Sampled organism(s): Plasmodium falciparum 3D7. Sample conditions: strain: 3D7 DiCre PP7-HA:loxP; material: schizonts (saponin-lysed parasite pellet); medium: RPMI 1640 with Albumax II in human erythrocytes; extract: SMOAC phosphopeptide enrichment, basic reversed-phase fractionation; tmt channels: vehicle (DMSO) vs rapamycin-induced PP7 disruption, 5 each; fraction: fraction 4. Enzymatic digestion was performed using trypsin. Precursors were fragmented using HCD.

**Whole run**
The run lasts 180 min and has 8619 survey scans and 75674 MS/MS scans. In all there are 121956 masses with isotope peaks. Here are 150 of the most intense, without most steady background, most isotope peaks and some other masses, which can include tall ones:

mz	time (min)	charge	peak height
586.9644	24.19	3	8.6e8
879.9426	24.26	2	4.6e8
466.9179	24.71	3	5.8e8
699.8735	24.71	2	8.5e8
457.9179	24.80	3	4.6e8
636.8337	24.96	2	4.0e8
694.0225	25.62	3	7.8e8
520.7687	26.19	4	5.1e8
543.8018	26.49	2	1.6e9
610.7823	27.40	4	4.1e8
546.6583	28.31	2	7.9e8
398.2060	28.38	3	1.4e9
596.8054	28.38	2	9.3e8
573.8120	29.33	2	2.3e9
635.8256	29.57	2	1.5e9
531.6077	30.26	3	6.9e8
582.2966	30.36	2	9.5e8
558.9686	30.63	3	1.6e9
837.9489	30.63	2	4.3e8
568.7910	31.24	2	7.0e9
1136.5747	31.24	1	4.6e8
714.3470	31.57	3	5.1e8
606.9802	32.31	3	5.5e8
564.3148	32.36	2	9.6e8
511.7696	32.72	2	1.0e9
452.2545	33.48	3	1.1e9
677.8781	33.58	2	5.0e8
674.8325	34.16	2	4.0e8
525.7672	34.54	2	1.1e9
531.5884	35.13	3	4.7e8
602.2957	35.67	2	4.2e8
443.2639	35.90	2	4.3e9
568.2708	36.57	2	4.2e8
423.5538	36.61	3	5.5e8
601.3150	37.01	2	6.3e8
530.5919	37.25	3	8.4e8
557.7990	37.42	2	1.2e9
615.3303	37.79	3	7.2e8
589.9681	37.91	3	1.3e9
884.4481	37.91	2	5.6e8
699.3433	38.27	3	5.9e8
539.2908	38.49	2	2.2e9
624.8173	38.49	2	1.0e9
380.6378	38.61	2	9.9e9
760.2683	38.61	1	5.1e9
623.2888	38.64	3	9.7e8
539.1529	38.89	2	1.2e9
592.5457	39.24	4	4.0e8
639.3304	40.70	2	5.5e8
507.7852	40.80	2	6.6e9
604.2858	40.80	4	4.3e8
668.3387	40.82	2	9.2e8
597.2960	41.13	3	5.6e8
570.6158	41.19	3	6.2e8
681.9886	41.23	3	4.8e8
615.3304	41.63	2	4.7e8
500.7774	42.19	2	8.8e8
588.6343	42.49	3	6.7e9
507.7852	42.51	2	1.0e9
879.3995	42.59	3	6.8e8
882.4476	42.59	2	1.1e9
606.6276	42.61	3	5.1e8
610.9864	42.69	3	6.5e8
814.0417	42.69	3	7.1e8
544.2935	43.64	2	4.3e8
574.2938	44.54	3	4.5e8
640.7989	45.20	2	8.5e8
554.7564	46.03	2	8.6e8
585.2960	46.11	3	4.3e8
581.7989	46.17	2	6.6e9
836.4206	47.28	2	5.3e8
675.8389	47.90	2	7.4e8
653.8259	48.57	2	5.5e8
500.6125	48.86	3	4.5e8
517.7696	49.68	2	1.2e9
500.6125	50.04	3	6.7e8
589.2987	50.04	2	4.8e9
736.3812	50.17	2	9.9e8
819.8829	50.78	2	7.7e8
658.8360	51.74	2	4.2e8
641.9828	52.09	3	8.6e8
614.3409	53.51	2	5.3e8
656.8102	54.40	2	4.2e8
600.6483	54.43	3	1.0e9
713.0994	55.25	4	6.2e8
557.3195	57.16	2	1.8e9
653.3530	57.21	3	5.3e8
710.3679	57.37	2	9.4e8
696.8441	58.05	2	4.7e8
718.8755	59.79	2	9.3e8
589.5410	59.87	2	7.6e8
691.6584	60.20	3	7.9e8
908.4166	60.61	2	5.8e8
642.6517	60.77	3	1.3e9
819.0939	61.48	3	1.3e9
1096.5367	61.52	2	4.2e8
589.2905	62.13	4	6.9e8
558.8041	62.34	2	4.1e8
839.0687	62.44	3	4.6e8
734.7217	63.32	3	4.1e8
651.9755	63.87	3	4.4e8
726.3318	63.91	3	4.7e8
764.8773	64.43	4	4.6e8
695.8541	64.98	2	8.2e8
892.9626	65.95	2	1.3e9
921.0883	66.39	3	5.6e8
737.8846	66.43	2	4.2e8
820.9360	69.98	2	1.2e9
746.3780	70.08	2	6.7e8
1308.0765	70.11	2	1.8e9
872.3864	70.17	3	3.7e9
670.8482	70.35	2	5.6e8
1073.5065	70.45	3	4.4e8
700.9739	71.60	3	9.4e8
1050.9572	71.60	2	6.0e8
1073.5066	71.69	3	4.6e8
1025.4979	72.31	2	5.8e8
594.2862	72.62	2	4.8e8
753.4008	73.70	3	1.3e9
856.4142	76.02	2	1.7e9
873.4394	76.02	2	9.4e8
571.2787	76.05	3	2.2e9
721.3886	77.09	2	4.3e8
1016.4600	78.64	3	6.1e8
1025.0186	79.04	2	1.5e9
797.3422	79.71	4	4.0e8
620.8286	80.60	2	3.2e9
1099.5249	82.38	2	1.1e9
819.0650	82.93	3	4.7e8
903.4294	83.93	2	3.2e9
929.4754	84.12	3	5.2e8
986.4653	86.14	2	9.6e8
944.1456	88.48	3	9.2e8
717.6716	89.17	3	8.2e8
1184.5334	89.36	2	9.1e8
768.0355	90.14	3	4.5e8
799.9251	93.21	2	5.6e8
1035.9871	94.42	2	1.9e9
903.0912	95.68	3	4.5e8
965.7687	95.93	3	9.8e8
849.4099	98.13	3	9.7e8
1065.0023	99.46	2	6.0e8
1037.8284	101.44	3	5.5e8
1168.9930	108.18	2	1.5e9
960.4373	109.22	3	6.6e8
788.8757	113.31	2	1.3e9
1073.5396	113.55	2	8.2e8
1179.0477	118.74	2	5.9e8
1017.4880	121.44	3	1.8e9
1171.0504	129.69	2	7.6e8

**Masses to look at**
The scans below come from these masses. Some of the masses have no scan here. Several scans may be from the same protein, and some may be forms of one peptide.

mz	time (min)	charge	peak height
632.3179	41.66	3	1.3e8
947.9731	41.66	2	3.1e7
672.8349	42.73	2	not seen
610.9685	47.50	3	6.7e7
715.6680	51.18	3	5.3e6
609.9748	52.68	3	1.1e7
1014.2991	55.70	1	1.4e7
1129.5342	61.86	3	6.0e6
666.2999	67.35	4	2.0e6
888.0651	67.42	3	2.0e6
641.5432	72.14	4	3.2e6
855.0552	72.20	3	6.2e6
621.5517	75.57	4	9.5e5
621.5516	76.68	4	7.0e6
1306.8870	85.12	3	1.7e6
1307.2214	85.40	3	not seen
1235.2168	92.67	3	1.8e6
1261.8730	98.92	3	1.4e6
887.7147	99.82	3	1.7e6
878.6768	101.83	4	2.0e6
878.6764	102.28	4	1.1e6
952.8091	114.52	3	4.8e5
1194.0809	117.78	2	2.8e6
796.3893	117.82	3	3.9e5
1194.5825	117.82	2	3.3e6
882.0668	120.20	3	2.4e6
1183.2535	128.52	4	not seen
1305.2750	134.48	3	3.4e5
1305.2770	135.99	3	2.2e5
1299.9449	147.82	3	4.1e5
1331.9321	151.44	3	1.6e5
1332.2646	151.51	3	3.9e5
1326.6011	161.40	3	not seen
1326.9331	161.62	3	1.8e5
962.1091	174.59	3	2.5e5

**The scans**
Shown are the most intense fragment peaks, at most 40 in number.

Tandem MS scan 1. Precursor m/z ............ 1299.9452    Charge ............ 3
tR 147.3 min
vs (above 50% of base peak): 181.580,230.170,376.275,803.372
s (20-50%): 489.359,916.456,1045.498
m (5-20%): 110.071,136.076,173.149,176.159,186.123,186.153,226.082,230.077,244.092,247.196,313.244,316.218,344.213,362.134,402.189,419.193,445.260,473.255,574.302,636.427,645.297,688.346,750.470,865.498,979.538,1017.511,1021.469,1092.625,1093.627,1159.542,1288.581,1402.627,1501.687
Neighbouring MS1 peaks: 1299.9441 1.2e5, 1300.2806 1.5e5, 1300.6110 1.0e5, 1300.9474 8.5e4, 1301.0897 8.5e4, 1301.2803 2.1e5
Fragment matches:
y1+: 376.275
y2+: 489.359
y3+: 636.427
y4+: 750.470
y5+: 865.498
y6+: 979.538
y7+: 1092.625
b1+: 344.213
b2+: 473.255
b3+: 574.302
b4+: 688.346
b5+: 803.372
b6+: 916.456
b7+: 1045.498
b8+: 1159.542
b9+: 1288.581
b10+: 1402.627
b11+: 1501.687
a1+: 316.218
a2+: 445.260
internal-EN-H2O: 226.082
internal-ND: 230.077
internal-EN: 244.092
imm. Y: 136.076
intact tag: 230.170
y7+ isotope: 1093.627
Best hit: [+229.1629]-NETNDLENENVVTS[+79.9663]MDVSYENVLNDNFIK[+229.1629], 30%; or [+229.1629]-NETNDLENENVVTSMDVS[+79.9663]YENVLNDNFIK[+229.1629], 30%; or [+229.1629]-NETNDLENENVVTSMDVSY[+79.9663]ENVLNDNFIK[+229.1629], 20%; or [+229.1629]-NETNDLENENVVT[+79.9663]SMDVSYENVLNDNFIK[+229.1629], 20%
Too few site-determining ions to place the modification firmly.
Source protein: GRIP and coiled-coil domain-containing protein (PF3D7_0305200, O97237)

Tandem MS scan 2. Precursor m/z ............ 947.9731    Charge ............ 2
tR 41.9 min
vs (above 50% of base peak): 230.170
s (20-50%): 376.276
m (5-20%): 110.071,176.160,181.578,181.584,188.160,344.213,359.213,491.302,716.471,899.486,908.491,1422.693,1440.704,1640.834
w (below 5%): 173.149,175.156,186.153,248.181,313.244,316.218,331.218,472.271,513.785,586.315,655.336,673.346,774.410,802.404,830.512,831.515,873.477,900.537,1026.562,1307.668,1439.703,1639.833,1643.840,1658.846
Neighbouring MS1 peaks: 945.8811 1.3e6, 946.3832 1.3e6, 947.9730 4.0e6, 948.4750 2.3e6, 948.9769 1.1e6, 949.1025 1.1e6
Fragment matches:
y1+: 376.276
y2+: 491.302
b1+: 359.213
b2+: 716.471
b3+: 830.512
a1+: 331.218
intact tag: 230.170
Best hit: [+229.1629]-EK[+229.1629]NSY[+79.9663]EDDK[+229.1629], 75%; or [+229.1629]-EK[+229.1629]NS[+79.9663]YEDDK[+229.1629], 25%
Too few site-determining ions to place the modification firmly.
Source protein: Calcium-dependent protein kinase 7 (PF3D7_1123100, Q8IID2)

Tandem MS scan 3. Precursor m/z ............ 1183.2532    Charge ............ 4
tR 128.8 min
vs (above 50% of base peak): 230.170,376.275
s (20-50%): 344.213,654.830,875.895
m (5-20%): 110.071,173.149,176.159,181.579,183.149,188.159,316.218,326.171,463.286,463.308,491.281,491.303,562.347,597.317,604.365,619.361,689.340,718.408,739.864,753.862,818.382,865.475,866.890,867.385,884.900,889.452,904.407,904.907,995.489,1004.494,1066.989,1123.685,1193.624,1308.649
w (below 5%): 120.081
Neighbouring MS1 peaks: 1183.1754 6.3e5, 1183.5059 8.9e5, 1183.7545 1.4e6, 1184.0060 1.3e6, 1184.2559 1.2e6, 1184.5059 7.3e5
Fragment matches: -
Best hit: unassigned

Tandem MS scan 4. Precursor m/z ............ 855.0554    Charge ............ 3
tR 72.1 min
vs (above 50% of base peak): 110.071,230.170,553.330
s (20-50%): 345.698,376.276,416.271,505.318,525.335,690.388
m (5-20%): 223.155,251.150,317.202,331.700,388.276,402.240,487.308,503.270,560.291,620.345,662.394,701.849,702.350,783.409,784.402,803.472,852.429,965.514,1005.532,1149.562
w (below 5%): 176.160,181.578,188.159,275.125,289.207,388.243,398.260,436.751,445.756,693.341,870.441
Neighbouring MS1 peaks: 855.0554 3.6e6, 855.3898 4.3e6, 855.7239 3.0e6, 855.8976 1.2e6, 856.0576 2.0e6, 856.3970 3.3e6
Fragment matches:
y1+: 376.276
y2+: 505.318
y3+: 620.345
y4+: 783.409
b1+: 317.202
b2+: 416.271
b3+: 553.330
b4+: 690.388
b4++: 345.698
b5+: 803.472
b5++: 402.240
b6++: 445.756
b7+: 1005.532
b7++: 503.270
b8++: 560.291
y2-H2O+: 487.308
y5-H3PO4+: 852.429
y6-H3PO4+: 965.514
b2-H2O+: 398.260
b6-H2O++: 436.751
b11-H3PO4++: 701.849
a1+: 289.207
a2+: 388.276
a3+: 525.335
a4+: 662.394
internal-HL-CO: 223.155
internal-HL: 251.150
internal-HH: 275.125
imm. H: 110.071
intact tag: 230.170
b11-H3PO4++ isotope: 702.350
Best hit: [+229.1629]-SVHHLSDNVS[+79.9663]DLS[+79.9663]YDEK[+229.1629], 99%
Source protein: Calcium-dependent protein kinase 7 (PF3D7_1123100, Q8IID2)

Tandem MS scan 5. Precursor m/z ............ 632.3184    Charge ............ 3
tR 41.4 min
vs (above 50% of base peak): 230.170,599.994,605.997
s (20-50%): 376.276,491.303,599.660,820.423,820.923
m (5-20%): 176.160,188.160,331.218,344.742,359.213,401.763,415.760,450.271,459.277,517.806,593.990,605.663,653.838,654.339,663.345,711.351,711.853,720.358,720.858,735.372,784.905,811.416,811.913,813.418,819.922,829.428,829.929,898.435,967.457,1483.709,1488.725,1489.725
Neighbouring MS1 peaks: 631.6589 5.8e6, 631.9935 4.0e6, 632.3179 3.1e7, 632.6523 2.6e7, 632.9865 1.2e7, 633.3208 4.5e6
Fragment matches:
y1+: 376.276
y2+: 491.303
y4+: 735.372
y5+: 898.435
b1+: 359.213
b3++: 415.760
y6-H3PO4+: 967.457
b4-H3PO4++: 450.271
b7-H3PO4++: 653.838
b8-H3PO4++: 711.351
a1+: 331.218
prec-H3PO4+++: 599.660
intact tag: 230.170
b7-H3PO4++ isotope: 654.339
b8-H3PO4++ isotope: 711.853
Best hit: [+229.1629]-EK[+229.1629]NS[+79.9663]YEDDK[+229.1629], 99%
Source protein: Calcium-dependent protein kinase 7 (PF3D7_1123100, Q8IID2)

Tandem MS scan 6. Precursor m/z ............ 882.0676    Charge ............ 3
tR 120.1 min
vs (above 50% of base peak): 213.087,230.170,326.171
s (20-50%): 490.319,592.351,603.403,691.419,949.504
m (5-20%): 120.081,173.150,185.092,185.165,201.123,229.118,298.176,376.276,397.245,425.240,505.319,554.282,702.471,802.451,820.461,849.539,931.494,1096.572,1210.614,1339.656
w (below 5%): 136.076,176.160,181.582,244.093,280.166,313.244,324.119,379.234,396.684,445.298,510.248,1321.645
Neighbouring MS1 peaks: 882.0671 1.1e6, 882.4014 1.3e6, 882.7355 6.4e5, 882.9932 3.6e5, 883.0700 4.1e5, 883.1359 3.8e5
Fragment matches: -
Best hit: none found

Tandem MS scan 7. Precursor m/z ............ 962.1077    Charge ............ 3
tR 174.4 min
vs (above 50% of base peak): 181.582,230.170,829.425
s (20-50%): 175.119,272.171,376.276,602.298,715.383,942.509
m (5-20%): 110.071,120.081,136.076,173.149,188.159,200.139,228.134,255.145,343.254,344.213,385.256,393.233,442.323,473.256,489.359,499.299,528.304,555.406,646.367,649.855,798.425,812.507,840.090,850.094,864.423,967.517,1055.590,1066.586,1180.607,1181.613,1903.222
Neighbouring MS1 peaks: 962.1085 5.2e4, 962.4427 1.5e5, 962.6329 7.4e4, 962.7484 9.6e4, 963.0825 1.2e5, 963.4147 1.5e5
Fragment matches:
y1+: 175.119
y2+: 272.171
y3+: 385.256
y4+: 499.299
y5+: 646.367
b1+: 344.213
b2+: 473.256
b3+: 602.298
b4+: 715.383
b5+: 829.425
b6+: 942.509
b7+: 1055.590
y2-NH3+: 255.145
internal-IN-CO: 200.139
internal-IN: 228.134
imm. F: 120.081
intact tag: 230.170
Best hit: [+229.1629]-NEEINILNLQDVS[+79.9663]VS[+79.9663]T[+79.9663]FNIPR, 85%
Source protein: Calcium-dependent protein kinase 7 (PF3D7_1123100, Q8IID2)

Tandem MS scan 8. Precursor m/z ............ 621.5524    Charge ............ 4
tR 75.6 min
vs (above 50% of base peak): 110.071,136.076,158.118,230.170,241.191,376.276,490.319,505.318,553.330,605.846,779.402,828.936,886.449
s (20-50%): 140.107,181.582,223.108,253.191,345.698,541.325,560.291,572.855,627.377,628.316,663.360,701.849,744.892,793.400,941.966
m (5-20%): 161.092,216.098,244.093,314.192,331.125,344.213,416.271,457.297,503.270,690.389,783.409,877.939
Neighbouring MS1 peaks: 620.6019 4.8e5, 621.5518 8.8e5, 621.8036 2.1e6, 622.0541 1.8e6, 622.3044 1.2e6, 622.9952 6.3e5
Relative to scan 4, this peptide measures about 79.96 Da lighter. The peaks in common include that scan's b3+, b4+, b4++, b7++, b8++, y1+, y2+ and y4+.
Fragment matches:
y1+: 376.276
y2+: 505.318
y4+: 783.409
b2+: 416.271
b3+: 553.330
b4+: 690.389
b4++: 345.698
b7++: 503.270
b8++: 560.291
b11-H3PO4++: 701.849
imm. H: 110.071
imm. Y: 136.076
intact tag: 230.170
Best hit: [+229.1629]-SVHHLSDNVS[+79.9663]DLSYDEK[+229.1629], 90%; or [+229.1629]-SVHHLSDNVSDLS[+79.9663]YDEK[+229.1629], 10%
Too few site-determining ions to place the modification firmly.
Source protein: Calcium-dependent protein kinase 7 (PF3D7_1123100, Q8IID2)

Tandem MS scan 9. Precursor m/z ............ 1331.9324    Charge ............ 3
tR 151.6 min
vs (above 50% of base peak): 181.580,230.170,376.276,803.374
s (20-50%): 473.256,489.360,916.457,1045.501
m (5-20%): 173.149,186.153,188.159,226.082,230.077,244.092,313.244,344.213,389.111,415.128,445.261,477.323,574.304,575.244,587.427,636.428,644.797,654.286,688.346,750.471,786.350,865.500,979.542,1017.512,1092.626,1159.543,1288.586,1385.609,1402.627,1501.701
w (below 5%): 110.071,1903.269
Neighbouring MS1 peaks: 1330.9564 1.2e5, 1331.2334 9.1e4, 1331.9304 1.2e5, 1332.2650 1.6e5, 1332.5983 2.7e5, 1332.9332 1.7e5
Fragment matches:
y1+: 376.276
y2+: 489.360
y3+: 636.428
y4+: 750.471
y5+: 865.500
y6+: 979.542
y7+: 1092.626
b1+: 344.213
b2+: 473.256
b3+: 574.304
b4+: 688.346
b5+: 803.374
b6+: 916.457
b7+: 1045.501
b8+: 1159.543
b9+: 1288.586
b10+: 1402.627
b11+: 1501.701
b5-NH3+: 786.350
b10-NH3+: 1385.609
a2+: 445.261
a7+: 1017.512
internal-EN-H2O: 226.082
internal-ND: 230.077
internal-EN: 244.092
intact tag: 230.170
Best hit: [+229.1629]-NETNDLENENVVTS[+79.9663]M[+15.9949]DVS[+79.9663]YENVLNDNFIK[+229.1629], 25%; or [+229.1629]-NETNDLENENVVT[+79.9663]SM[+15.9949]DVS[+79.9663]YENVLNDNFIK[+229.1629], 15%; or [+229.1629]-NETNDLENENVVT[+79.9663]S[+79.9663]M[+15.9949]DVSYENVLNDNFIK[+229.1629], 15%; or [+229.1629]-NETNDLENENVVTS[+79.9663]M[+15.9949]DVSY[+79.9663]ENVLNDNFIK[+229.1629], 15%
Too few site-determining ions to place the modification firmly.
Source protein: GRIP and coiled-coil domain-containing protein (PF3D7_0305200, O97237), if the peptide is right

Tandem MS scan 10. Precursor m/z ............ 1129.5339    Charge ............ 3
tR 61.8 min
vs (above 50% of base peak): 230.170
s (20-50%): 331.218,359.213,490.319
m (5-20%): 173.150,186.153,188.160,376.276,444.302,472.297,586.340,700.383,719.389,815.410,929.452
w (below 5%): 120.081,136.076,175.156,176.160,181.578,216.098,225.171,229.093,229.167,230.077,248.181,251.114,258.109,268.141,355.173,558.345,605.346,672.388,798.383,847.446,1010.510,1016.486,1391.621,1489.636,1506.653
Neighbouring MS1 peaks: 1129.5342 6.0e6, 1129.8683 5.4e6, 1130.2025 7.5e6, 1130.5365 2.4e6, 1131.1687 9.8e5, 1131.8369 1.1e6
Fragment matches:
y1+: 376.276
y2+: 490.319
y3+: 605.346
y4+: 719.389
y5+: 847.446
y6+: 1010.510
b1+: 359.213
b2+: 472.297
b3+: 586.340
b4+: 700.383
b5+: 815.410
b6+: 929.452
b7+: 1016.486
b11+: 1506.653
b5-NH3+: 798.383
b11-NH3+: 1489.636
a1+: 331.218
a2+: 444.302
a3+: 558.345
a4+: 672.388
internal-SQ: 216.098
internal-NN: 229.093
internal-ND: 230.077
internal-QE: 258.109
imm. F: 120.081
imm. Y: 136.076
intact tag: 230.170
Best hit: [+229.1629]-ELNNDNSNNFDESQRIQEYQNDNK[+229.1629], 99%
Source protein: Calcium-dependent protein kinase 7 (PF3D7_1123100, Q8IID2)

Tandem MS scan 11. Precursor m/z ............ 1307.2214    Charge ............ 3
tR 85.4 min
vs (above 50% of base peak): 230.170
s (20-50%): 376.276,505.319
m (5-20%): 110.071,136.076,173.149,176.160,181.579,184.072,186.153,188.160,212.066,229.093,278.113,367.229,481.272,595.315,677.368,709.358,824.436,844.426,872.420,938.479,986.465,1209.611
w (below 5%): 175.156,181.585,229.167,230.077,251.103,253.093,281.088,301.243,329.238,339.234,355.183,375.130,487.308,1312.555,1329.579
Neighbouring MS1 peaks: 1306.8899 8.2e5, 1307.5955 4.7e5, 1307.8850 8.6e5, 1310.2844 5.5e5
Fragment matches:
y1+: 376.276
y2+: 505.319
y4+: 677.368
y5+: 824.436
y6+: 938.479
b1+: 367.229
b2+: 481.272
b3+: 595.315
b4+: 709.358
b4++: 355.183
b5+: 872.420
b6+: 986.465
b9+: 1329.579
y2-H2O+: 487.308
b9-NH3+: 1312.555
a1+: 339.234
a5+: 844.426
internal-NN: 229.093
internal-ND: 230.077
internal-NY: 278.113
imm. H: 110.071
imm. Y: 136.076
intact tag: 230.170
Best hit: [+229.1629]-HNNNYNNNDYNNIC[+57.0215]SS[+79.9663]NNYDNINFGDEK[+229.1629] isolated at M+1, 30%; or [+229.1629]-HNNNYNNNDYNNIC[+57.0215]S[+79.9663]SNNYDNINFGDEK[+229.1629] isolated at M+1, 30%; or [+229.1629]-HNNNYNNNDYNNIC[+57.0215]SSNNY[+79.9663]DNINFGDEK[+229.1629] isolated at M+1, 20%; or [+229.1629]-HNNNYNNNDY[+79.9663]NNIC[+57.0215]SSNNYDNINFGDEK[+229.1629] isolated at M+1, 10%
Too few site-determining ions to place the modification firmly.
Source protein: WD repeat-containing protein, putative (PF3D7_1029200, Q8IJB3)

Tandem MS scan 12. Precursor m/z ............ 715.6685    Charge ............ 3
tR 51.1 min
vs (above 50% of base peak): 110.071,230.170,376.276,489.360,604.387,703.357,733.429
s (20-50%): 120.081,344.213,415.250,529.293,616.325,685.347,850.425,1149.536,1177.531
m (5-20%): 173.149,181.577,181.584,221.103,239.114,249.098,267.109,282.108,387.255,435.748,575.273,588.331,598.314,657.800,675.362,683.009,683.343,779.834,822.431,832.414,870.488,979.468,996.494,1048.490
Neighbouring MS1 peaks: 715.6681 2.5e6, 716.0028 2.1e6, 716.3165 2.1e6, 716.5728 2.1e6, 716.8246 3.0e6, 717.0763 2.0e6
Fragment matches:
y1+: 376.276
y2+: 489.360
y3+: 604.387
y4+: 733.429
y5+: 870.488
y5++: 435.748
b1+: 344.213
b2+: 415.250
b3+: 529.293
b4+: 616.325
b5+: 703.357
b6+: 850.425
b7+: 979.468
b4-H2O+: 598.314
b5-H2O+: 685.347
b6-H2O+: 832.414
b8-H3PO4+: 1048.490
b9-H3PO4+: 1177.531
b10-H3PO4++: 657.800
b12-H3PO4++: 779.834
a2+: 387.255
a4+: 588.331
a5+: 675.362
a6+: 822.431
prec-H3PO4+++: 683.009
internal-EH-CO: 239.114
internal-EH-H2O: 249.098
internal-EH: 267.109
imm. H: 110.071
imm. F: 120.081
intact tag: 230.170
prec-H3PO4+++ isotope: 683.343
Best hit: [+229.1629]-NANSSFES[+79.9663]EHEDLK[+229.1629], 99%
Source protein: Calcium-dependent protein kinase 7 (PF3D7_1123100, Q8IID2)

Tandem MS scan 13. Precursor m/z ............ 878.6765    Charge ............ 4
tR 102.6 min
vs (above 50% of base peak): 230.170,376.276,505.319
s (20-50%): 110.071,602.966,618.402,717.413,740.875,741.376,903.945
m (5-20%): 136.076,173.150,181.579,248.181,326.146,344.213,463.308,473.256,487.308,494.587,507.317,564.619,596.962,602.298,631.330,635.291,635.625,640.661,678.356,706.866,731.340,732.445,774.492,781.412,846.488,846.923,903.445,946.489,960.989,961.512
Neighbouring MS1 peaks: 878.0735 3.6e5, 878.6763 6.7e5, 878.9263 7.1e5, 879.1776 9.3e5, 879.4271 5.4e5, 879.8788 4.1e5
Fragment matches:
y1+: 376.276
y2+: 505.319
y3+: 618.402
y4+: 732.445
y5+: 846.488
y6+: 961.512
b1+: 344.213
b2+: 473.256
b3+: 602.298
b4+: 731.340
b12+++: 635.291
y2-H2O+: 487.308
b9-H3PO4++: 740.875
b12-H3PO4++: 903.445
internal-PNN: 326.146
imm. H: 110.071
imm. Y: 136.076
intact tag: 230.170
b12+++ isotope: 635.625
b9-H3PO4++ isotope: 741.376
b12-H3PO4++ isotope: 903.945
Best hit: [+229.1629]-NEEEHEK[+229.1629]GS[+79.9663]PNNIYEELDNNLEK[+229.1629], 99%
Source protein: GRIP and coiled-coil domain-containing protein (PF3D7_0305200, O97237)

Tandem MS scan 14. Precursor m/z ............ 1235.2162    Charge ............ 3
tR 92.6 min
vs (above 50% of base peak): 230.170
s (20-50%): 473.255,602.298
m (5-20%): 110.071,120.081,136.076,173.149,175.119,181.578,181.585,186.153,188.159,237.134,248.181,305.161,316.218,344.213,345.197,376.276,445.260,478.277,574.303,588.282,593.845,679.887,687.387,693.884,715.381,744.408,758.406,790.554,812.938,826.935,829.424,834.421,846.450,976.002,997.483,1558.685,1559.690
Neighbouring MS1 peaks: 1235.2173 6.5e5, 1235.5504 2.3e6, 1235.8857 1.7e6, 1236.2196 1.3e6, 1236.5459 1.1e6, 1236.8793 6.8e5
Fragment matches:
y1+: 175.119
y4+: 478.277
y7+: 834.421
y8+: 997.483
b1+: 344.213
b2+: 473.255
b3+: 602.298
b4+: 715.381
b5+: 829.424
b6++: 593.845
b8++: 693.884
b9++: 758.406
b10++: 826.935
y2-NH3+: 305.161
y13-H3PO4+: 1558.685
a1+: 316.218
a2+: 445.260
a3+: 574.303
a4+: 687.387
internal-HV: 237.134
imm. H: 110.071
imm. F: 120.081
imm. Y: 136.076
intact tag: 230.170
y13-H3PO4+ isotope: 1559.690
Best hit: [+229.1629]-NEEINK[+229.1629]AEEHVT[+79.9663]DESS[+79.9663]FEYNQNGVFR, 45%; or [+229.1629]-NEEINK[+229.1629]AEEHVT[+79.9663]DES[+79.9663]SFEYNQNGVFR, 45%; or [+229.1629]-NEEINK[+229.1629]AEEHVTDES[+79.9663]S[+79.9663]FEYNQNGVFR, 5%
Too few site-determining ions to place the modification firmly.
Source protein: Calcium-dependent protein kinase 7 (PF3D7_1123100, Q8IID2)

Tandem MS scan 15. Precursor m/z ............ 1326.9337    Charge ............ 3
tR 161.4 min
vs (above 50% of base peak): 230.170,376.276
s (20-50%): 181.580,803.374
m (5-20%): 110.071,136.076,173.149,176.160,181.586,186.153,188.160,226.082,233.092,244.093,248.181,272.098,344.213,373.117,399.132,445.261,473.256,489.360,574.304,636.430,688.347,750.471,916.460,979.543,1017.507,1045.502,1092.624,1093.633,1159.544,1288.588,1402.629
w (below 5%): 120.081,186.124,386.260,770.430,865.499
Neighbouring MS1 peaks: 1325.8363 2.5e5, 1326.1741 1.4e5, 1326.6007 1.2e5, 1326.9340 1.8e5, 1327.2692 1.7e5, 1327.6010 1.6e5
Fragment matches:
y1+: 376.276
y2+: 489.360
y3+: 636.430
y4+: 750.471
y5+: 865.499
y6+: 979.543
y7+: 1092.624
b1+: 344.213
b2+: 473.256
b3+: 574.304
b4+: 688.347
b5+: 803.374
b6+: 916.460
b7+: 1045.502
b8+: 1159.544
b9+: 1288.588
b10+: 1402.629
a2+: 445.261
a7+: 1017.507
internal-EN-H2O: 226.082
internal-EN: 244.093
imm. F: 120.081
imm. Y: 136.076
intact tag: 230.170
y7+ isotope: 1093.633
Best hit: [+229.1629]-NETNDLENENVVTS[+79.9663]MDVS[+79.9663]YENVLNDNFIK[+229.1629] isolated at M+1, 25%; or [+229.1629]-NETNDLENENVVT[+79.9663]SMDVS[+79.9663]YENVLNDNFIK[+229.1629] isolated at M+1, 15%; or [+229.1629]-NETNDLENENVVT[+79.9663]S[+79.9663]MDVSYENVLNDNFIK[+229.1629] isolated at M+1, 15%; or [+229.1629]-NETNDLENENVVTS[+79.9663]MDVSY[+79.9663]ENVLNDNFIK[+229.1629] isolated at M+1, 15%
Too few site-determining ions to place the modification firmly.
Source protein: GRIP and coiled-coil domain-containing protein (PF3D7_0305200, O97237), if the peptide is right

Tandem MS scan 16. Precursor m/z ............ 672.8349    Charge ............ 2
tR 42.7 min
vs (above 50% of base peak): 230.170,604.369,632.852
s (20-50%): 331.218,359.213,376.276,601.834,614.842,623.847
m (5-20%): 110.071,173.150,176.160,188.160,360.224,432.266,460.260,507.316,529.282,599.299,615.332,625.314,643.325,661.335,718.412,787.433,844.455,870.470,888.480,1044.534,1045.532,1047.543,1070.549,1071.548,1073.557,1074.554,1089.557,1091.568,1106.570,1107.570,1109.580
Fragment matches:
y1+: 376.276
y2+: 507.316
y3+: 604.369
y4+: 718.412
b1+: 359.213
b2+: 460.260
y5-H3PO4+: 787.433
y6-H3PO4+: 888.480
b3-H3PO4+: 529.282
b4-H3PO4+: 643.325
a1+: 331.218
a2+: 432.266
prec-H3PO4++: 623.847
intact tag: 230.170
Best hit: [+229.1629]-ETS[+79.9663]NPMK[+229.1629], 99%
Source protein: Calcium-dependent protein kinase 7 (PF3D7_1123100, Q8IID2)

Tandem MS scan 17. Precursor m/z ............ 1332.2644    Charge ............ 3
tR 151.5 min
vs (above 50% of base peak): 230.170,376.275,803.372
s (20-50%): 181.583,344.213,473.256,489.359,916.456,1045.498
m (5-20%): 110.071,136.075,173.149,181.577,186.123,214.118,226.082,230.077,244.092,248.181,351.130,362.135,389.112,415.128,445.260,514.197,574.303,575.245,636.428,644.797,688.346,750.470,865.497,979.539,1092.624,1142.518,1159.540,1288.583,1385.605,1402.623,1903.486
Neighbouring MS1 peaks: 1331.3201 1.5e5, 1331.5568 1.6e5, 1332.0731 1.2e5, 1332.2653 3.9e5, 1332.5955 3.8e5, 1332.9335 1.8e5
Fragment matches:
y1+: 376.275
y2+: 489.359
y3+: 636.428
y4+: 750.470
y5+: 865.497
y6+: 979.539
y7+: 1092.624
b1+: 344.213
b2+: 473.256
b3+: 574.303
b4+: 688.346
b5+: 803.372
b6+: 916.456
b7+: 1045.498
b8+: 1159.540
b9+: 1288.583
b10+: 1402.623
b8-NH3+: 1142.518
b10-NH3+: 1385.605
a2+: 445.260
internal-NV-CO: 186.123
internal-NV: 214.118
internal-EN-H2O: 226.082
internal-ND: 230.077
internal-EN: 244.092
internal-M[+15.9949]DV: 362.135
imm. Y: 136.075
intact tag: 230.170
Best hit: [+229.1629]-NETNDLENENVVTS[+79.9663]M[+15.9949]DVS[+79.9663]YENVLNDNFIK[+229.1629] isolated at M+1, 25%; or [+229.1629]-NETNDLENENVVT[+79.9663]SM[+15.9949]DVS[+79.9663]YENVLNDNFIK[+229.1629] isolated at M+1, 15%; or [+229.1629]-NETNDLENENVVT[+79.9663]S[+79.9663]M[+15.9949]DVSYENVLNDNFIK[+229.1629] isolated at M+1, 15%; or [+229.1629]-NETNDLENENVVTS[+79.9663]M[+15.9949]DVSY[+79.9663]ENVLNDNFIK[+229.1629] isolated at M+1, 15%
Too few site-determining ions to place the modification firmly.
Source protein: GRIP and coiled-coil domain-containing protein (PF3D7_0305200, O97237), if the peptide is right

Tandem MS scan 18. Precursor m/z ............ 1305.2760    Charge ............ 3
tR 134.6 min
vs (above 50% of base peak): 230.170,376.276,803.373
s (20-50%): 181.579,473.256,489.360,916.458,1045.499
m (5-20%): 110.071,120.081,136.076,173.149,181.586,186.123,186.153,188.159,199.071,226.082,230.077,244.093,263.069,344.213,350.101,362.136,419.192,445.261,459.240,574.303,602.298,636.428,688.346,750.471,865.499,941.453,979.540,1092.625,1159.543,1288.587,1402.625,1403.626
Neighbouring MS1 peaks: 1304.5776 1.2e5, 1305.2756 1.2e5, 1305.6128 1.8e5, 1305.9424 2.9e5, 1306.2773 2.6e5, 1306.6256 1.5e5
Fragment matches:
y1+: 376.276
y2+: 489.360
y3+: 636.428
y4+: 750.471
y5+: 865.499
y6+: 979.540
y7+: 1092.625
b1+: 344.213
b2+: 473.256
b3+: 574.303
b4+: 688.346
b5+: 803.373
b6+: 916.458
b7+: 1045.499
b8+: 1159.543
b9+: 1288.587
b10+: 1402.625
a2+: 445.261
internal-EN-H2O: 226.082
internal-ND: 230.077
internal-EN: 244.093
internal-M[+15.9949]D: 263.069
internal-SM[+15.9949]D: 350.101
internal-M[+15.9949]DV: 362.136
imm. F: 120.081
imm. Y: 136.076
intact tag: 230.170
b10+ isotope: 1403.626
Best hit: [+229.1629]-NETNDLENENVVTSM[+15.9949]DVS[+79.9663]YENVLNDNFIK[+229.1629], 30%; or [+229.1629]-NETNDLENENVVTS[+79.9663]M[+15.9949]DVSYENVLNDNFIK[+229.1629], 30%; or [+229.1629]-NETNDLENENVVT[+79.9663]SM[+15.9949]DVSYENVLNDNFIK[+229.1629], 20%; or [+229.1629]-NETNDLENENVVTSM[+15.9949]DVSY[+79.9663]ENVLNDNFIK[+229.1629], 15%
Too few site-determining ions to place the modification firmly.
Source protein: GRIP and coiled-coil domain-containing protein (PF3D7_0305200, O97237)

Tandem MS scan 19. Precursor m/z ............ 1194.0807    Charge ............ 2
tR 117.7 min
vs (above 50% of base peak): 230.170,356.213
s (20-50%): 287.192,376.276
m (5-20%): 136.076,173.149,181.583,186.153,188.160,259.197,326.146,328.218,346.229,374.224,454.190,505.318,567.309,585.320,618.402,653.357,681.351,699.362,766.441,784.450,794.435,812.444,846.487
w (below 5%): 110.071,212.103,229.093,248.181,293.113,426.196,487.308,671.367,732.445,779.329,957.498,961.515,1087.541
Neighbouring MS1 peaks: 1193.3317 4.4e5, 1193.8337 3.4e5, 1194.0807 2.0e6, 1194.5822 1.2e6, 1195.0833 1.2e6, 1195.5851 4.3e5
Compared with scan 13, this peptide measures about 1124.53 Da lighter. Shared peaks include that scan's y1+, y2+, y3+, y4+, y5+ and y6+.
Fragment matches:
y1+: 376.276
y2+: 505.318
y3+: 618.402
y4+: 732.445
y5+: 846.487
y6+: 961.515
b1+: 287.192
b2+: 454.190
b5+: 779.329
y2-H2O+: 487.308
b2-H3PO4+: 356.213
b4-H3PO4+: 567.309
b5-H3PO4+: 681.351
b6-H3PO4+: 794.435
b7-H3PO4+: 957.498
a1+: 259.197
a2+: 426.196
internal-PN: 212.103
internal-NN: 229.093
internal-YE: 293.113
internal-PNN: 326.146
imm. Y: 136.076
intact tag: 230.170
Best hit: [+229.1629]-GS[+79.9663]PNNIYEELDNNLEK[+229.1629], 99%
Source protein: GRIP and coiled-coil domain-containing protein (PF3D7_0305200, O97237)

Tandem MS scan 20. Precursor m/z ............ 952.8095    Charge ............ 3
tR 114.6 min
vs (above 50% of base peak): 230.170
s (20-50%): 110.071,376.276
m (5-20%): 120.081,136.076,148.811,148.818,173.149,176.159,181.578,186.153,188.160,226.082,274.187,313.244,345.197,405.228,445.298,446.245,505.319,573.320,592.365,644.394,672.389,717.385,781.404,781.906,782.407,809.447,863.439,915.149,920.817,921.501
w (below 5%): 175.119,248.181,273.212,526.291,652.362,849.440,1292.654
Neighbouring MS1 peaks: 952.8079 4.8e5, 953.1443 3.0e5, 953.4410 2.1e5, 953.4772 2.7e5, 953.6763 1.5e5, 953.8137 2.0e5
Fragment matches:
y1+: 376.276
b1+: 345.197
b2+: 446.245
b7++: 652.362
b9++: 781.404
y2-H3PO4+: 445.298
y3-H3PO4+: 592.365
y6-H3PO4+: 921.501
imm. F: 120.081
imm. Y: 136.076
intact tag: 230.170
b9++ isotope: 781.906
b9++ 2nd isotope: 782.407
Best hit: [+229.1629]-DTIEK[+229.1629]EEEEYITNNFS[+79.9663]K[+229.1629], 95%
Source protein: Calcium-dependent protein kinase 7 (PF3D7_1123100, Q8IID2)

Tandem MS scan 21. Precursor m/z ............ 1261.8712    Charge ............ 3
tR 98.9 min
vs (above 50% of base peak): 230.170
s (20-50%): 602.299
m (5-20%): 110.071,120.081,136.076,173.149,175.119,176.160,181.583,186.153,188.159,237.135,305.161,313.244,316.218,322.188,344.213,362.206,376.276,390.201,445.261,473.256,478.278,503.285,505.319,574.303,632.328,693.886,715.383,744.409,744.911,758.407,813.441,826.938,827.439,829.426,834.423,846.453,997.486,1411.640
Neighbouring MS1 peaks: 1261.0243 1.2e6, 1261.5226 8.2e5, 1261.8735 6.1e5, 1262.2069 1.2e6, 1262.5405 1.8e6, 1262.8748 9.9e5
Fragment matches:
y1+: 175.119
y2+: 322.188
y4+: 478.278
y7+: 834.423
y8+: 997.486
b1+: 344.213
b2+: 473.256
b3+: 602.299
b4+: 715.383
b5+: 829.426
b8++: 693.886
b9++: 758.407
b10++: 826.938
y2-NH3+: 305.161
a1+: 316.218
a2+: 445.261
a3+: 574.303
internal-HV: 237.135
imm. H: 110.071
imm. F: 120.081
imm. Y: 136.076
intact tag: 230.170
b10++ isotope: 827.439
Best hit: [+229.1629]-NEEINK[+229.1629]AEEHVT[+79.9663]DES[+79.9663]S[+79.9663]FEYNQNGVFR, 85%
Source protein: Calcium-dependent protein kinase 7 (PF3D7_1123100, Q8IID2)

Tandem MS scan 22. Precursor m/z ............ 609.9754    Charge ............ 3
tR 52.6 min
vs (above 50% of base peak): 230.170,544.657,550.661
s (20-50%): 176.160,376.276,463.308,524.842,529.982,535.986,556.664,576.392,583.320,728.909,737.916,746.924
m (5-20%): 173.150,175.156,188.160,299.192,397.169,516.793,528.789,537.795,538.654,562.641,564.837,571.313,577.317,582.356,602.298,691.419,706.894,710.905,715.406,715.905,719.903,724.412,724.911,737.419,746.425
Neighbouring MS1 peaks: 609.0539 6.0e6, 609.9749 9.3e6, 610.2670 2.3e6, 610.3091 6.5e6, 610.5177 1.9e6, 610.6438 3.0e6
Fragment matches:
y1+: 376.276
y2+: 463.308
y3+: 576.392
y4+: 691.419
y5++: 524.842
y6++: 582.356
b1+: 397.169
prec-H3PO4+++: 577.317
intact tag: 230.170
Best hit: [+229.1629]-S[+79.9663]TS[+79.9663]DK[+229.1629]DLSK[+229.1629], 55%; or [+229.1629]-S[+79.9663]T[+79.9663]SDK[+229.1629]DLSK[+229.1629], 45%
Too few site-determining ions to place the modification firmly.
Source protein: Calcium-dependent protein kinase 7 (PF3D7_1123100, Q8IID2)

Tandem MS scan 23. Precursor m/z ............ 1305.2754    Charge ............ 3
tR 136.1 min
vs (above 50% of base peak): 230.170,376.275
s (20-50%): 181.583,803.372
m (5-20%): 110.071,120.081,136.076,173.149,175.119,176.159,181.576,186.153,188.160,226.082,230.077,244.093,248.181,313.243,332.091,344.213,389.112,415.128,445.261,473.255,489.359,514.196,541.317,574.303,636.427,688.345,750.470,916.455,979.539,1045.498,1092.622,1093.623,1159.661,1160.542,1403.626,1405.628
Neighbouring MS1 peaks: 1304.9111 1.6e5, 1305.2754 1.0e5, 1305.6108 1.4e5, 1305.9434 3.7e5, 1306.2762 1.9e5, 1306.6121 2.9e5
Fragment matches:
y1+: 376.275
y2+: 489.359
y3+: 636.427
y4+: 750.470
y6+: 979.539
y7+: 1092.622
b1+: 344.213
b2+: 473.255
b3+: 574.303
b4+: 688.345
b5+: 803.372
b6+: 916.455
b7+: 1045.498
a2+: 445.261
internal-EN-H2O: 226.082
internal-ND: 230.077
internal-EN: 244.093
imm. F: 120.081
imm. Y: 136.076
intact tag: 230.170
Best hit: [+229.1629]-NETNDLENENVVTSM[+15.9949]DVS[+79.9663]YENVLNDNFIK[+229.1629], 25%; or [+229.1629]-NETNDLENENVVTS[+79.9663]M[+15.9949]DVSYENVLNDNFIK[+229.1629], 25%; or [+229.1629]-NETNDLENENVVT[+79.9663]SM[+15.9949]DVSYENVLNDNFIK[+229.1629], 20%; or [+229.1629]-NETNDLENENVVTSM[+15.9949]DVSY[+79.9663]ENVLNDNFIK[+229.1629], 15%
Too few site-determining ions to place the modification firmly.
Source protein: GRIP and coiled-coil domain-containing protein (PF3D7_0305200, O97237)

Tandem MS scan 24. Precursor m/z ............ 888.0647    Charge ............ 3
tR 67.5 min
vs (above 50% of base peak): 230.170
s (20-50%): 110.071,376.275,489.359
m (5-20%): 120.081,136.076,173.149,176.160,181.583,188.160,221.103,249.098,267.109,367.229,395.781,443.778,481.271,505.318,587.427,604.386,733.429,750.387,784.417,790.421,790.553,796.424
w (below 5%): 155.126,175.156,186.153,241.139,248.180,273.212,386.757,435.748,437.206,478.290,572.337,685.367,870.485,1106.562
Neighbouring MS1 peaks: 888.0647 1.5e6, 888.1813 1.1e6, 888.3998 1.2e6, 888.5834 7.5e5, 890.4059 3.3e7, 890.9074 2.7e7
Against scan 12, this peptide measures about 517.19 Da heavier. Shared peaks include scan 12's y1+, y2+, y3+, y4+, y5+ and y5++.
Fragment matches:
y1+: 376.275
y2+: 489.359
y3+: 604.386
y4+: 733.429
y5+: 870.485
y5++: 435.748
b1+: 587.427
b3++: 386.757
b4++: 443.778
b5-H3PO4++: 478.290
imm. H: 110.071
imm. F: 120.081
intact tag: 230.170
Best hit: [+229.1629]-K[+229.1629]NANS[+79.9663]S[+79.9663]FES[+79.9663]EHEDLK[+229.1629], 98%
Source protein: Calcium-dependent protein kinase 7 (PF3D7_1123100, Q8IID2)

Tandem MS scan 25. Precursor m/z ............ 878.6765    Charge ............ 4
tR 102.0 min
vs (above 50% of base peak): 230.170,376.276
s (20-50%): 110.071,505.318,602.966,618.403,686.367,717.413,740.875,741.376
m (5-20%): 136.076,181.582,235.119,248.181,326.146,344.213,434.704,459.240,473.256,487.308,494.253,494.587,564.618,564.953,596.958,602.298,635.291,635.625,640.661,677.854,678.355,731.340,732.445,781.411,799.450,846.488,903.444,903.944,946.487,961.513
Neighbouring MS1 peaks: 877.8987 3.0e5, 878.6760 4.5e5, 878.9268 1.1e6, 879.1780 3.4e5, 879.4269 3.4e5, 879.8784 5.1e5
Same precursor as scan 13. Recurring here: that scan's b4+, b12+++, y1+, y2+, y3+, y4+, y5+ and y6+.
Fragment matches:
y1+: 376.276
y2+: 505.318
y3+: 618.403
y4+: 732.445
y5+: 846.488
y6+: 961.513
b1+: 344.213
b2+: 473.256
b3+: 602.298
b4+: 731.340
b5++: 434.704
b7++: 677.854
b12+++: 635.291
y2-H2O+: 487.308
b9-H3PO4++: 740.875
b12-H3PO4++: 903.444
internal-PNN: 326.146
imm. H: 110.071
imm. Y: 136.076
intact tag: 230.170
b12+++ isotope: 635.625
b7++ isotope: 678.355
b9-H3PO4++ isotope: 741.376
b12-H3PO4++ isotope: 903.944
Best hit: [+229.1629]-NEEEHEK[+229.1629]GS[+79.9663]PNNIYEELDNNLEK[+229.1629], 99%
Source protein: GRIP and coiled-coil domain-containing protein (PF3D7_0305200, O97237)

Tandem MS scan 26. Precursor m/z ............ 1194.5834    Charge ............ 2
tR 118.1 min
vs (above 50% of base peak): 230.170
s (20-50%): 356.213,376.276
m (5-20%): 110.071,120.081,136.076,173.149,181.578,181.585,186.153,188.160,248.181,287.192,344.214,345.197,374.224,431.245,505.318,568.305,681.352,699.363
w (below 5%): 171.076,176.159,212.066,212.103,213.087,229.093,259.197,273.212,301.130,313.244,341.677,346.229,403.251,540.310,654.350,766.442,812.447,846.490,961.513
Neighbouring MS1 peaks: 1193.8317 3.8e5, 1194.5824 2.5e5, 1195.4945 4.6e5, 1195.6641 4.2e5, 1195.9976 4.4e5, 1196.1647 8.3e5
Fragment matches:
y1+: 376.276
y2+: 505.318
y5+: 846.490
y6+: 961.513
b1+: 287.192
b2+: 374.224
b5+: 699.363
b6+: 812.447
b2-H2O+: 356.213
b5-H2O+: 681.352
a1+: 259.197
a2+: 346.229
imm. Y: 136.076
intact tag: 230.170
Best hit: [+229.1629]-GSPNNIY[+79.9663]EELDNNLEK[+229.1629] isolated at M+1, 95%
Source protein: GRIP and coiled-coil domain-containing protein (PF3D7_0305200, O97237)

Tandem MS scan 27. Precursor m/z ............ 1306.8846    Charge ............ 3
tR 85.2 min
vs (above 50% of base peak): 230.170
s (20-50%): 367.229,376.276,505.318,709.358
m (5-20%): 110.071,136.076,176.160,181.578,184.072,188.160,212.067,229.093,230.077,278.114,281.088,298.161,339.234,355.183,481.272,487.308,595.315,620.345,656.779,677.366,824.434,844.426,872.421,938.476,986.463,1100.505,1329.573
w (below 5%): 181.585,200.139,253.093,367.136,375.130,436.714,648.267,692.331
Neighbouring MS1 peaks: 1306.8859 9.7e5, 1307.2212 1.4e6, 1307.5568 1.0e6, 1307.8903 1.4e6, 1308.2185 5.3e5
Fragment matches:
y1+: 376.276
y2+: 505.318
y3+: 620.345
y4+: 677.366
y5+: 824.434
y6+: 938.476
b1+: 367.229
b2+: 481.272
b3+: 595.315
b3++: 298.161
b4+: 709.358
b4++: 355.183
b5+: 872.421
b5++: 436.714
b6+: 986.463
b7+: 1100.505
b9+: 1329.573
y2-H2O+: 487.308
b4-NH3+: 692.331
b9-NH3++: 656.779
a1+: 339.234
a5+: 844.426
internal-NN: 229.093
internal-ND: 230.077
internal-NY: 278.114
imm. H: 110.071
imm. Y: 136.076
intact tag: 230.170
Best hit: [+229.1629]-HNNNYNNNDYNNIC[+57.0215]S[+79.9663]SNNYDNINFGDEK[+229.1629], 30%; or [+229.1629]-HNNNYNNNDYNNIC[+57.0215]SS[+79.9663]NNYDNINFGDEK[+229.1629], 30%; or [+229.1629]-HNNNYNNNDY[+79.9663]NNIC[+57.0215]SSNNYDNINFGDEK[+229.1629], 25%; or [+229.1629]-HNNNYNNNDYNNIC[+57.0215]SSNNY[+79.9663]DNINFGDEK[+229.1629], 15%
Too few site-determining ions to place the modification firmly.
Source protein: WD repeat-containing protein, putative (PF3D7_1029200, Q8IJB3)

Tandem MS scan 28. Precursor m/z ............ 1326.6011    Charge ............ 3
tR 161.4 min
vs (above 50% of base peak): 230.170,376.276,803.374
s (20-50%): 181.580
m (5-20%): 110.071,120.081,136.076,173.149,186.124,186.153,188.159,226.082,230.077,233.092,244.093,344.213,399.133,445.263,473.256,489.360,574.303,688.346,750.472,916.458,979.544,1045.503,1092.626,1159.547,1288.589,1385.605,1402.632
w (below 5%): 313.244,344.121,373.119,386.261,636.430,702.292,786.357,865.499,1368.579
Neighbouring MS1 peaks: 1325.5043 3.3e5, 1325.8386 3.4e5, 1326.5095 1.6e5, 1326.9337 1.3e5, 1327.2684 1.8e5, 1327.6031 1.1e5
Fragment matches:
y1+: 376.276
y2+: 489.360
y3+: 636.430
y4+: 750.472
y5+: 865.499
y6+: 979.544
y7+: 1092.626
b1+: 344.213
b2+: 473.256
b3+: 574.303
b4+: 688.346
b5+: 803.374
b6+: 916.458
b7+: 1045.503
b8+: 1159.547
b9+: 1288.589
b10+: 1402.632
b10-NH3+: 1385.605
a2+: 445.263
internal-EN-H2O: 226.082
internal-ND: 230.077
internal-EN: 244.093
internal-NDN: 344.121
imm. F: 120.081
imm. Y: 136.076
intact tag: 230.170
Best hit: [+229.1629]-NETNDLENENVVTS[+79.9663]MDVS[+79.9663]YENVLNDNFIK[+229.1629], 25%; or [+229.1629]-NETNDLENENVVT[+79.9663]SMDVS[+79.9663]YENVLNDNFIK[+229.1629], 15%; or [+229.1629]-NETNDLENENVVT[+79.9663]S[+79.9663]MDVSYENVLNDNFIK[+229.1629], 15%; or [+229.1629]-NETNDLENENVVTS[+79.9663]MDVSY[+79.9663]ENVLNDNFIK[+229.1629], 15%
Too few site-determining ions to place the modification firmly.
Source protein: GRIP and coiled-coil domain-containing protein (PF3D7_0305200, O97237), if the peptide is right

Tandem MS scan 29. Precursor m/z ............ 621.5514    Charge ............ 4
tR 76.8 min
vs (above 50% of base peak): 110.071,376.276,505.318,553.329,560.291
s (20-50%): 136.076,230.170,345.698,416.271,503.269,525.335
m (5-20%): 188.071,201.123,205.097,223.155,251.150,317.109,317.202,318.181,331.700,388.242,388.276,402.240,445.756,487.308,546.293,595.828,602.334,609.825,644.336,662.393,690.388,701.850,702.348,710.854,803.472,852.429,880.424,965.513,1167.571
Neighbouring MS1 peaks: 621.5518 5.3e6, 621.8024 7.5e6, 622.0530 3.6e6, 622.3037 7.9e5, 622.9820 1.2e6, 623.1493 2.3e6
The same precursor as scan 8. A modification may sit on another residue here, which would move the fragments between the two sites. The peaks in common include that scan's b2+, b3+, b4+, b4++, b7++, b8++, y1+ and y2+.
Fragment matches:
y1+: 376.276
y2+: 505.318
b1+: 317.202
b2+: 416.271
b3+: 553.329
b4+: 690.388
b4++: 345.698
b5+: 803.472
b5++: 402.240
b6++: 445.756
b7++: 503.269
b8++: 560.291
b9++: 609.825
b11++: 710.854
y2-H2O+: 487.308
y3-H2O+: 602.334
y5-H3PO4+: 852.429
y6-H3PO4+: 965.513
y8-H3PO4+: 1167.571
b10-H2O++: 644.336
b11-H2O++: 701.850
b11-NH3++: 702.348
a2+: 388.276
a3+: 525.335
a4+: 662.393
internal-LS: 201.123
internal-HL-CO: 223.155
internal-HL: 251.150
internal-SDN: 317.109
imm. H: 110.071
imm. Y: 136.076
intact tag: 230.170
Best hit: [+229.1629]-SVHHLSDNVSDLS[+79.9663]YDEK[+229.1629], 90%; or [+229.1629]-SVHHLSDNVS[+79.9663]DLSYDEK[+229.1629], 10%
Too few site-determining ions to place the modification firmly.
Source protein: Calcium-dependent protein kinase 7 (PF3D7_1123100, Q8IID2)

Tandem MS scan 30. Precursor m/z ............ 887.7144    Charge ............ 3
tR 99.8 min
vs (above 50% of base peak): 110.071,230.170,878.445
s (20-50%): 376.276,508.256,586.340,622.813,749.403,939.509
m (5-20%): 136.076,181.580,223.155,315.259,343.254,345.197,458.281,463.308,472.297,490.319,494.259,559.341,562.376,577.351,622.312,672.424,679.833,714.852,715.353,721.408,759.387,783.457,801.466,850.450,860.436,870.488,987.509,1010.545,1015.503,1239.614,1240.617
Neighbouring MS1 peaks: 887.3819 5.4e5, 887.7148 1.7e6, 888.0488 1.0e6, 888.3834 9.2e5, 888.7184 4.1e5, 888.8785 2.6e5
Fragment matches: -
Best hit: unidentified

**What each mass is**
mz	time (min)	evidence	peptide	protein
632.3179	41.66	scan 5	[+229.1629]-EK[+229.1629]NS[+79.9663]YEDDK[+229.1629]	Calcium-dependent protein kinase 7 (Q8IID2)
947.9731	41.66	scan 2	[+229.1629]-EK[+229.1629]NSY[+79.9663]EDDK[+229.1629] (site uncertain)	Calcium-dependent protein kinase 7 (Q8IID2)
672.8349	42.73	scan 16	[+229.1629]-ETS[+79.9663]NPMK[+229.1629]	Calcium-dependent protein kinase 7 (Q8IID2)
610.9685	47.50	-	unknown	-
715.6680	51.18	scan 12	[+229.1629]-NANSSFES[+79.9663]EHEDLK[+229.1629]	Calcium-dependent protein kinase 7 (Q8IID2)
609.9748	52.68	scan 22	[+229.1629]-S[+79.9663]TS[+79.9663]DK[+229.1629]DLSK[+229.1629] (site uncertain)	Calcium-dependent protein kinase 7 (Q8IID2)
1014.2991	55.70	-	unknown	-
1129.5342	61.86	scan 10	[+229.1629]-ELNNDNSNNFDESQRIQEYQNDNK[+229.1629]	Calcium-dependent protein kinase 7 (Q8IID2)
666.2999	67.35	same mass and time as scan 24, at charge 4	[+229.1629]-K[+229.1629]NANS[+79.9663]S[+79.9663]FES[+79.9663]EHEDLK[+229.1629]	Calcium-dependent protein kinase 7 (Q8IID2)
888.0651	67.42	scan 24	[+229.1629]-K[+229.1629]NANS[+79.9663]S[+79.9663]FES[+79.9663]EHEDLK[+229.1629]	Calcium-dependent protein kinase 7 (Q8IID2)
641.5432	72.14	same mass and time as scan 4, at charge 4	[+229.1629]-SVHHLSDNVS[+79.9663]DLS[+79.9663]YDEK[+229.1629]	Calcium-dependent protein kinase 7 (Q8IID2)
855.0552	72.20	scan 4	[+229.1629]-SVHHLSDNVS[+79.9663]DLS[+79.9663]YDEK[+229.1629]	Calcium-dependent protein kinase 7 (Q8IID2)
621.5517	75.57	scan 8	[+229.1629]-SVHHLSDNVS[+79.9663]DLSYDEK[+229.1629] (site uncertain)	Calcium-dependent protein kinase 7 (Q8IID2)
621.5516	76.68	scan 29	[+229.1629]-SVHHLSDNVSDLS[+79.9663]YDEK[+229.1629] (site uncertain)	Calcium-dependent protein kinase 7 (Q8IID2)
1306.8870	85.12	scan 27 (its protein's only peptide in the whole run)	[+229.1629]-HNNNYNNNDYNNIC[+57.0215]S[+79.9663]SNNYDNINFGDEK[+229.1629] (site uncertain)	WD repeat-containing protein, putative (Q8IJB3) (rests on one peptide)
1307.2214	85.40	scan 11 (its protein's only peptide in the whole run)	[+229.1629]-HNNNYNNNDYNNIC[+57.0215]SS[+79.9663]NNYDNINFGDEK[+229.1629] isolated at M+1 (site uncertain)	WD repeat-containing protein, putative (Q8IJB3) (rests on one peptide)
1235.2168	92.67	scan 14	[+229.1629]-NEEINK[+229.1629]AEEHVT[+79.9663]DESS[+79.9663]FEYNQNGVFR (site uncertain)	Calcium-dependent protein kinase 7 (Q8IID2)
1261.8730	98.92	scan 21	[+229.1629]-NEEINK[+229.1629]AEEHVT[+79.9663]DES[+79.9663]S[+79.9663]FEYNQNGVFR	Calcium-dependent protein kinase 7 (Q8IID2)
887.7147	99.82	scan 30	unknown	-
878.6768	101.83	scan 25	[+229.1629]-NEEEHEK[+229.1629]GS[+79.9663]PNNIYEELDNNLEK[+229.1629]	PF3D7_0305200
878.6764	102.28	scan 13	[+229.1629]-NEEEHEK[+229.1629]GS[+79.9663]PNNIYEELDNNLEK[+229.1629]	PF3D7_0305200
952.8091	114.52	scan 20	[+229.1629]-DTIEK[+229.1629]EEEEYITNNFS[+79.9663]K[+229.1629]	Calcium-dependent protein kinase 7 (Q8IID2)
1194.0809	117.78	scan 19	[+229.1629]-GS[+79.9663]PNNIYEELDNNLEK[+229.1629]	PF3D7_0305200
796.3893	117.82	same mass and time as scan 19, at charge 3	[+229.1629]-GS[+79.9663]PNNIYEELDNNLEK[+229.1629]	PF3D7_0305200
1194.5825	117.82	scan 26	[+229.1629]-GSPNNIY[+79.9663]EELDNNLEK[+229.1629] isolated at M+1	PF3D7_0305200
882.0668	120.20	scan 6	unknown	-
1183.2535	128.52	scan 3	unknown	-
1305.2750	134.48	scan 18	[+229.1629]-NETNDLENENVVTSM[+15.9949]DVS[+79.9663]YENVLNDNFIK[+229.1629] (site uncertain)	PF3D7_0305200
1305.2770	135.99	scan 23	[+229.1629]-NETNDLENENVVTSM[+15.9949]DVS[+79.9663]YENVLNDNFIK[+229.1629] (site uncertain)	PF3D7_0305200
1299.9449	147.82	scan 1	[+229.1629]-NETNDLENENVVTS[+79.9663]MDVSYENVLNDNFIK[+229.1629] (site uncertain)	PF3D7_0305200
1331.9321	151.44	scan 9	[+229.1629]-NETNDLENENVVTS[+79.9663]M[+15.9949]DVS[+79.9663]YENVLNDNFIK[+229.1629] (only a guess)	PF3D7_0305200, if the peptide is right
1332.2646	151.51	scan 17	[+229.1629]-NETNDLENENVVTS[+79.9663]M[+15.9949]DVS[+79.9663]YENVLNDNFIK[+229.1629] isolated at M+1 (only a guess)	PF3D7_0305200, if the peptide is right
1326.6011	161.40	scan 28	[+229.1629]-NETNDLENENVVTS[+79.9663]MDVS[+79.9663]YENVLNDNFIK[+229.1629] (only a guess)	PF3D7_0305200, if the peptide is right
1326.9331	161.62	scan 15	[+229.1629]-NETNDLENENVVTS[+79.9663]MDVS[+79.9663]YENVLNDNFIK[+229.1629] isolated at M+1 (only a guess)	PF3D7_0305200, if the peptide is right
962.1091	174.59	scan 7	[+229.1629]-NEEINILNLQDVS[+79.9663]VS[+79.9663]T[+79.9663]FNIPR	Calcium-dependent protein kinase 7 (Q8IID2)

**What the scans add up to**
- Scans 1, 13, 18, 19, 23, 25 and 26: 3 peptides of GRIP and coiled-coil domain-containing protein (PF3D7_0305200, O97237). These scans cover residues 116-138 and 155-183 of its 1139 residues. Scans 9, 15, 17 and 28 may belong here too.
- Scans 2, 4, 5, 7, 8, 10, 12, 14, 16, 20, 21, 22, 24 and 29: 10 peptides of Calcium-dependent protein kinase 7 (PF3D7_1123100, Q8IID2). These scans cover residues 806-822, 879-893, 1017-1025, 1038-1054, 1068-1091, 1319-1344, 1591-1599, 2093-2113 and 2200-2206 of its 2265 residues.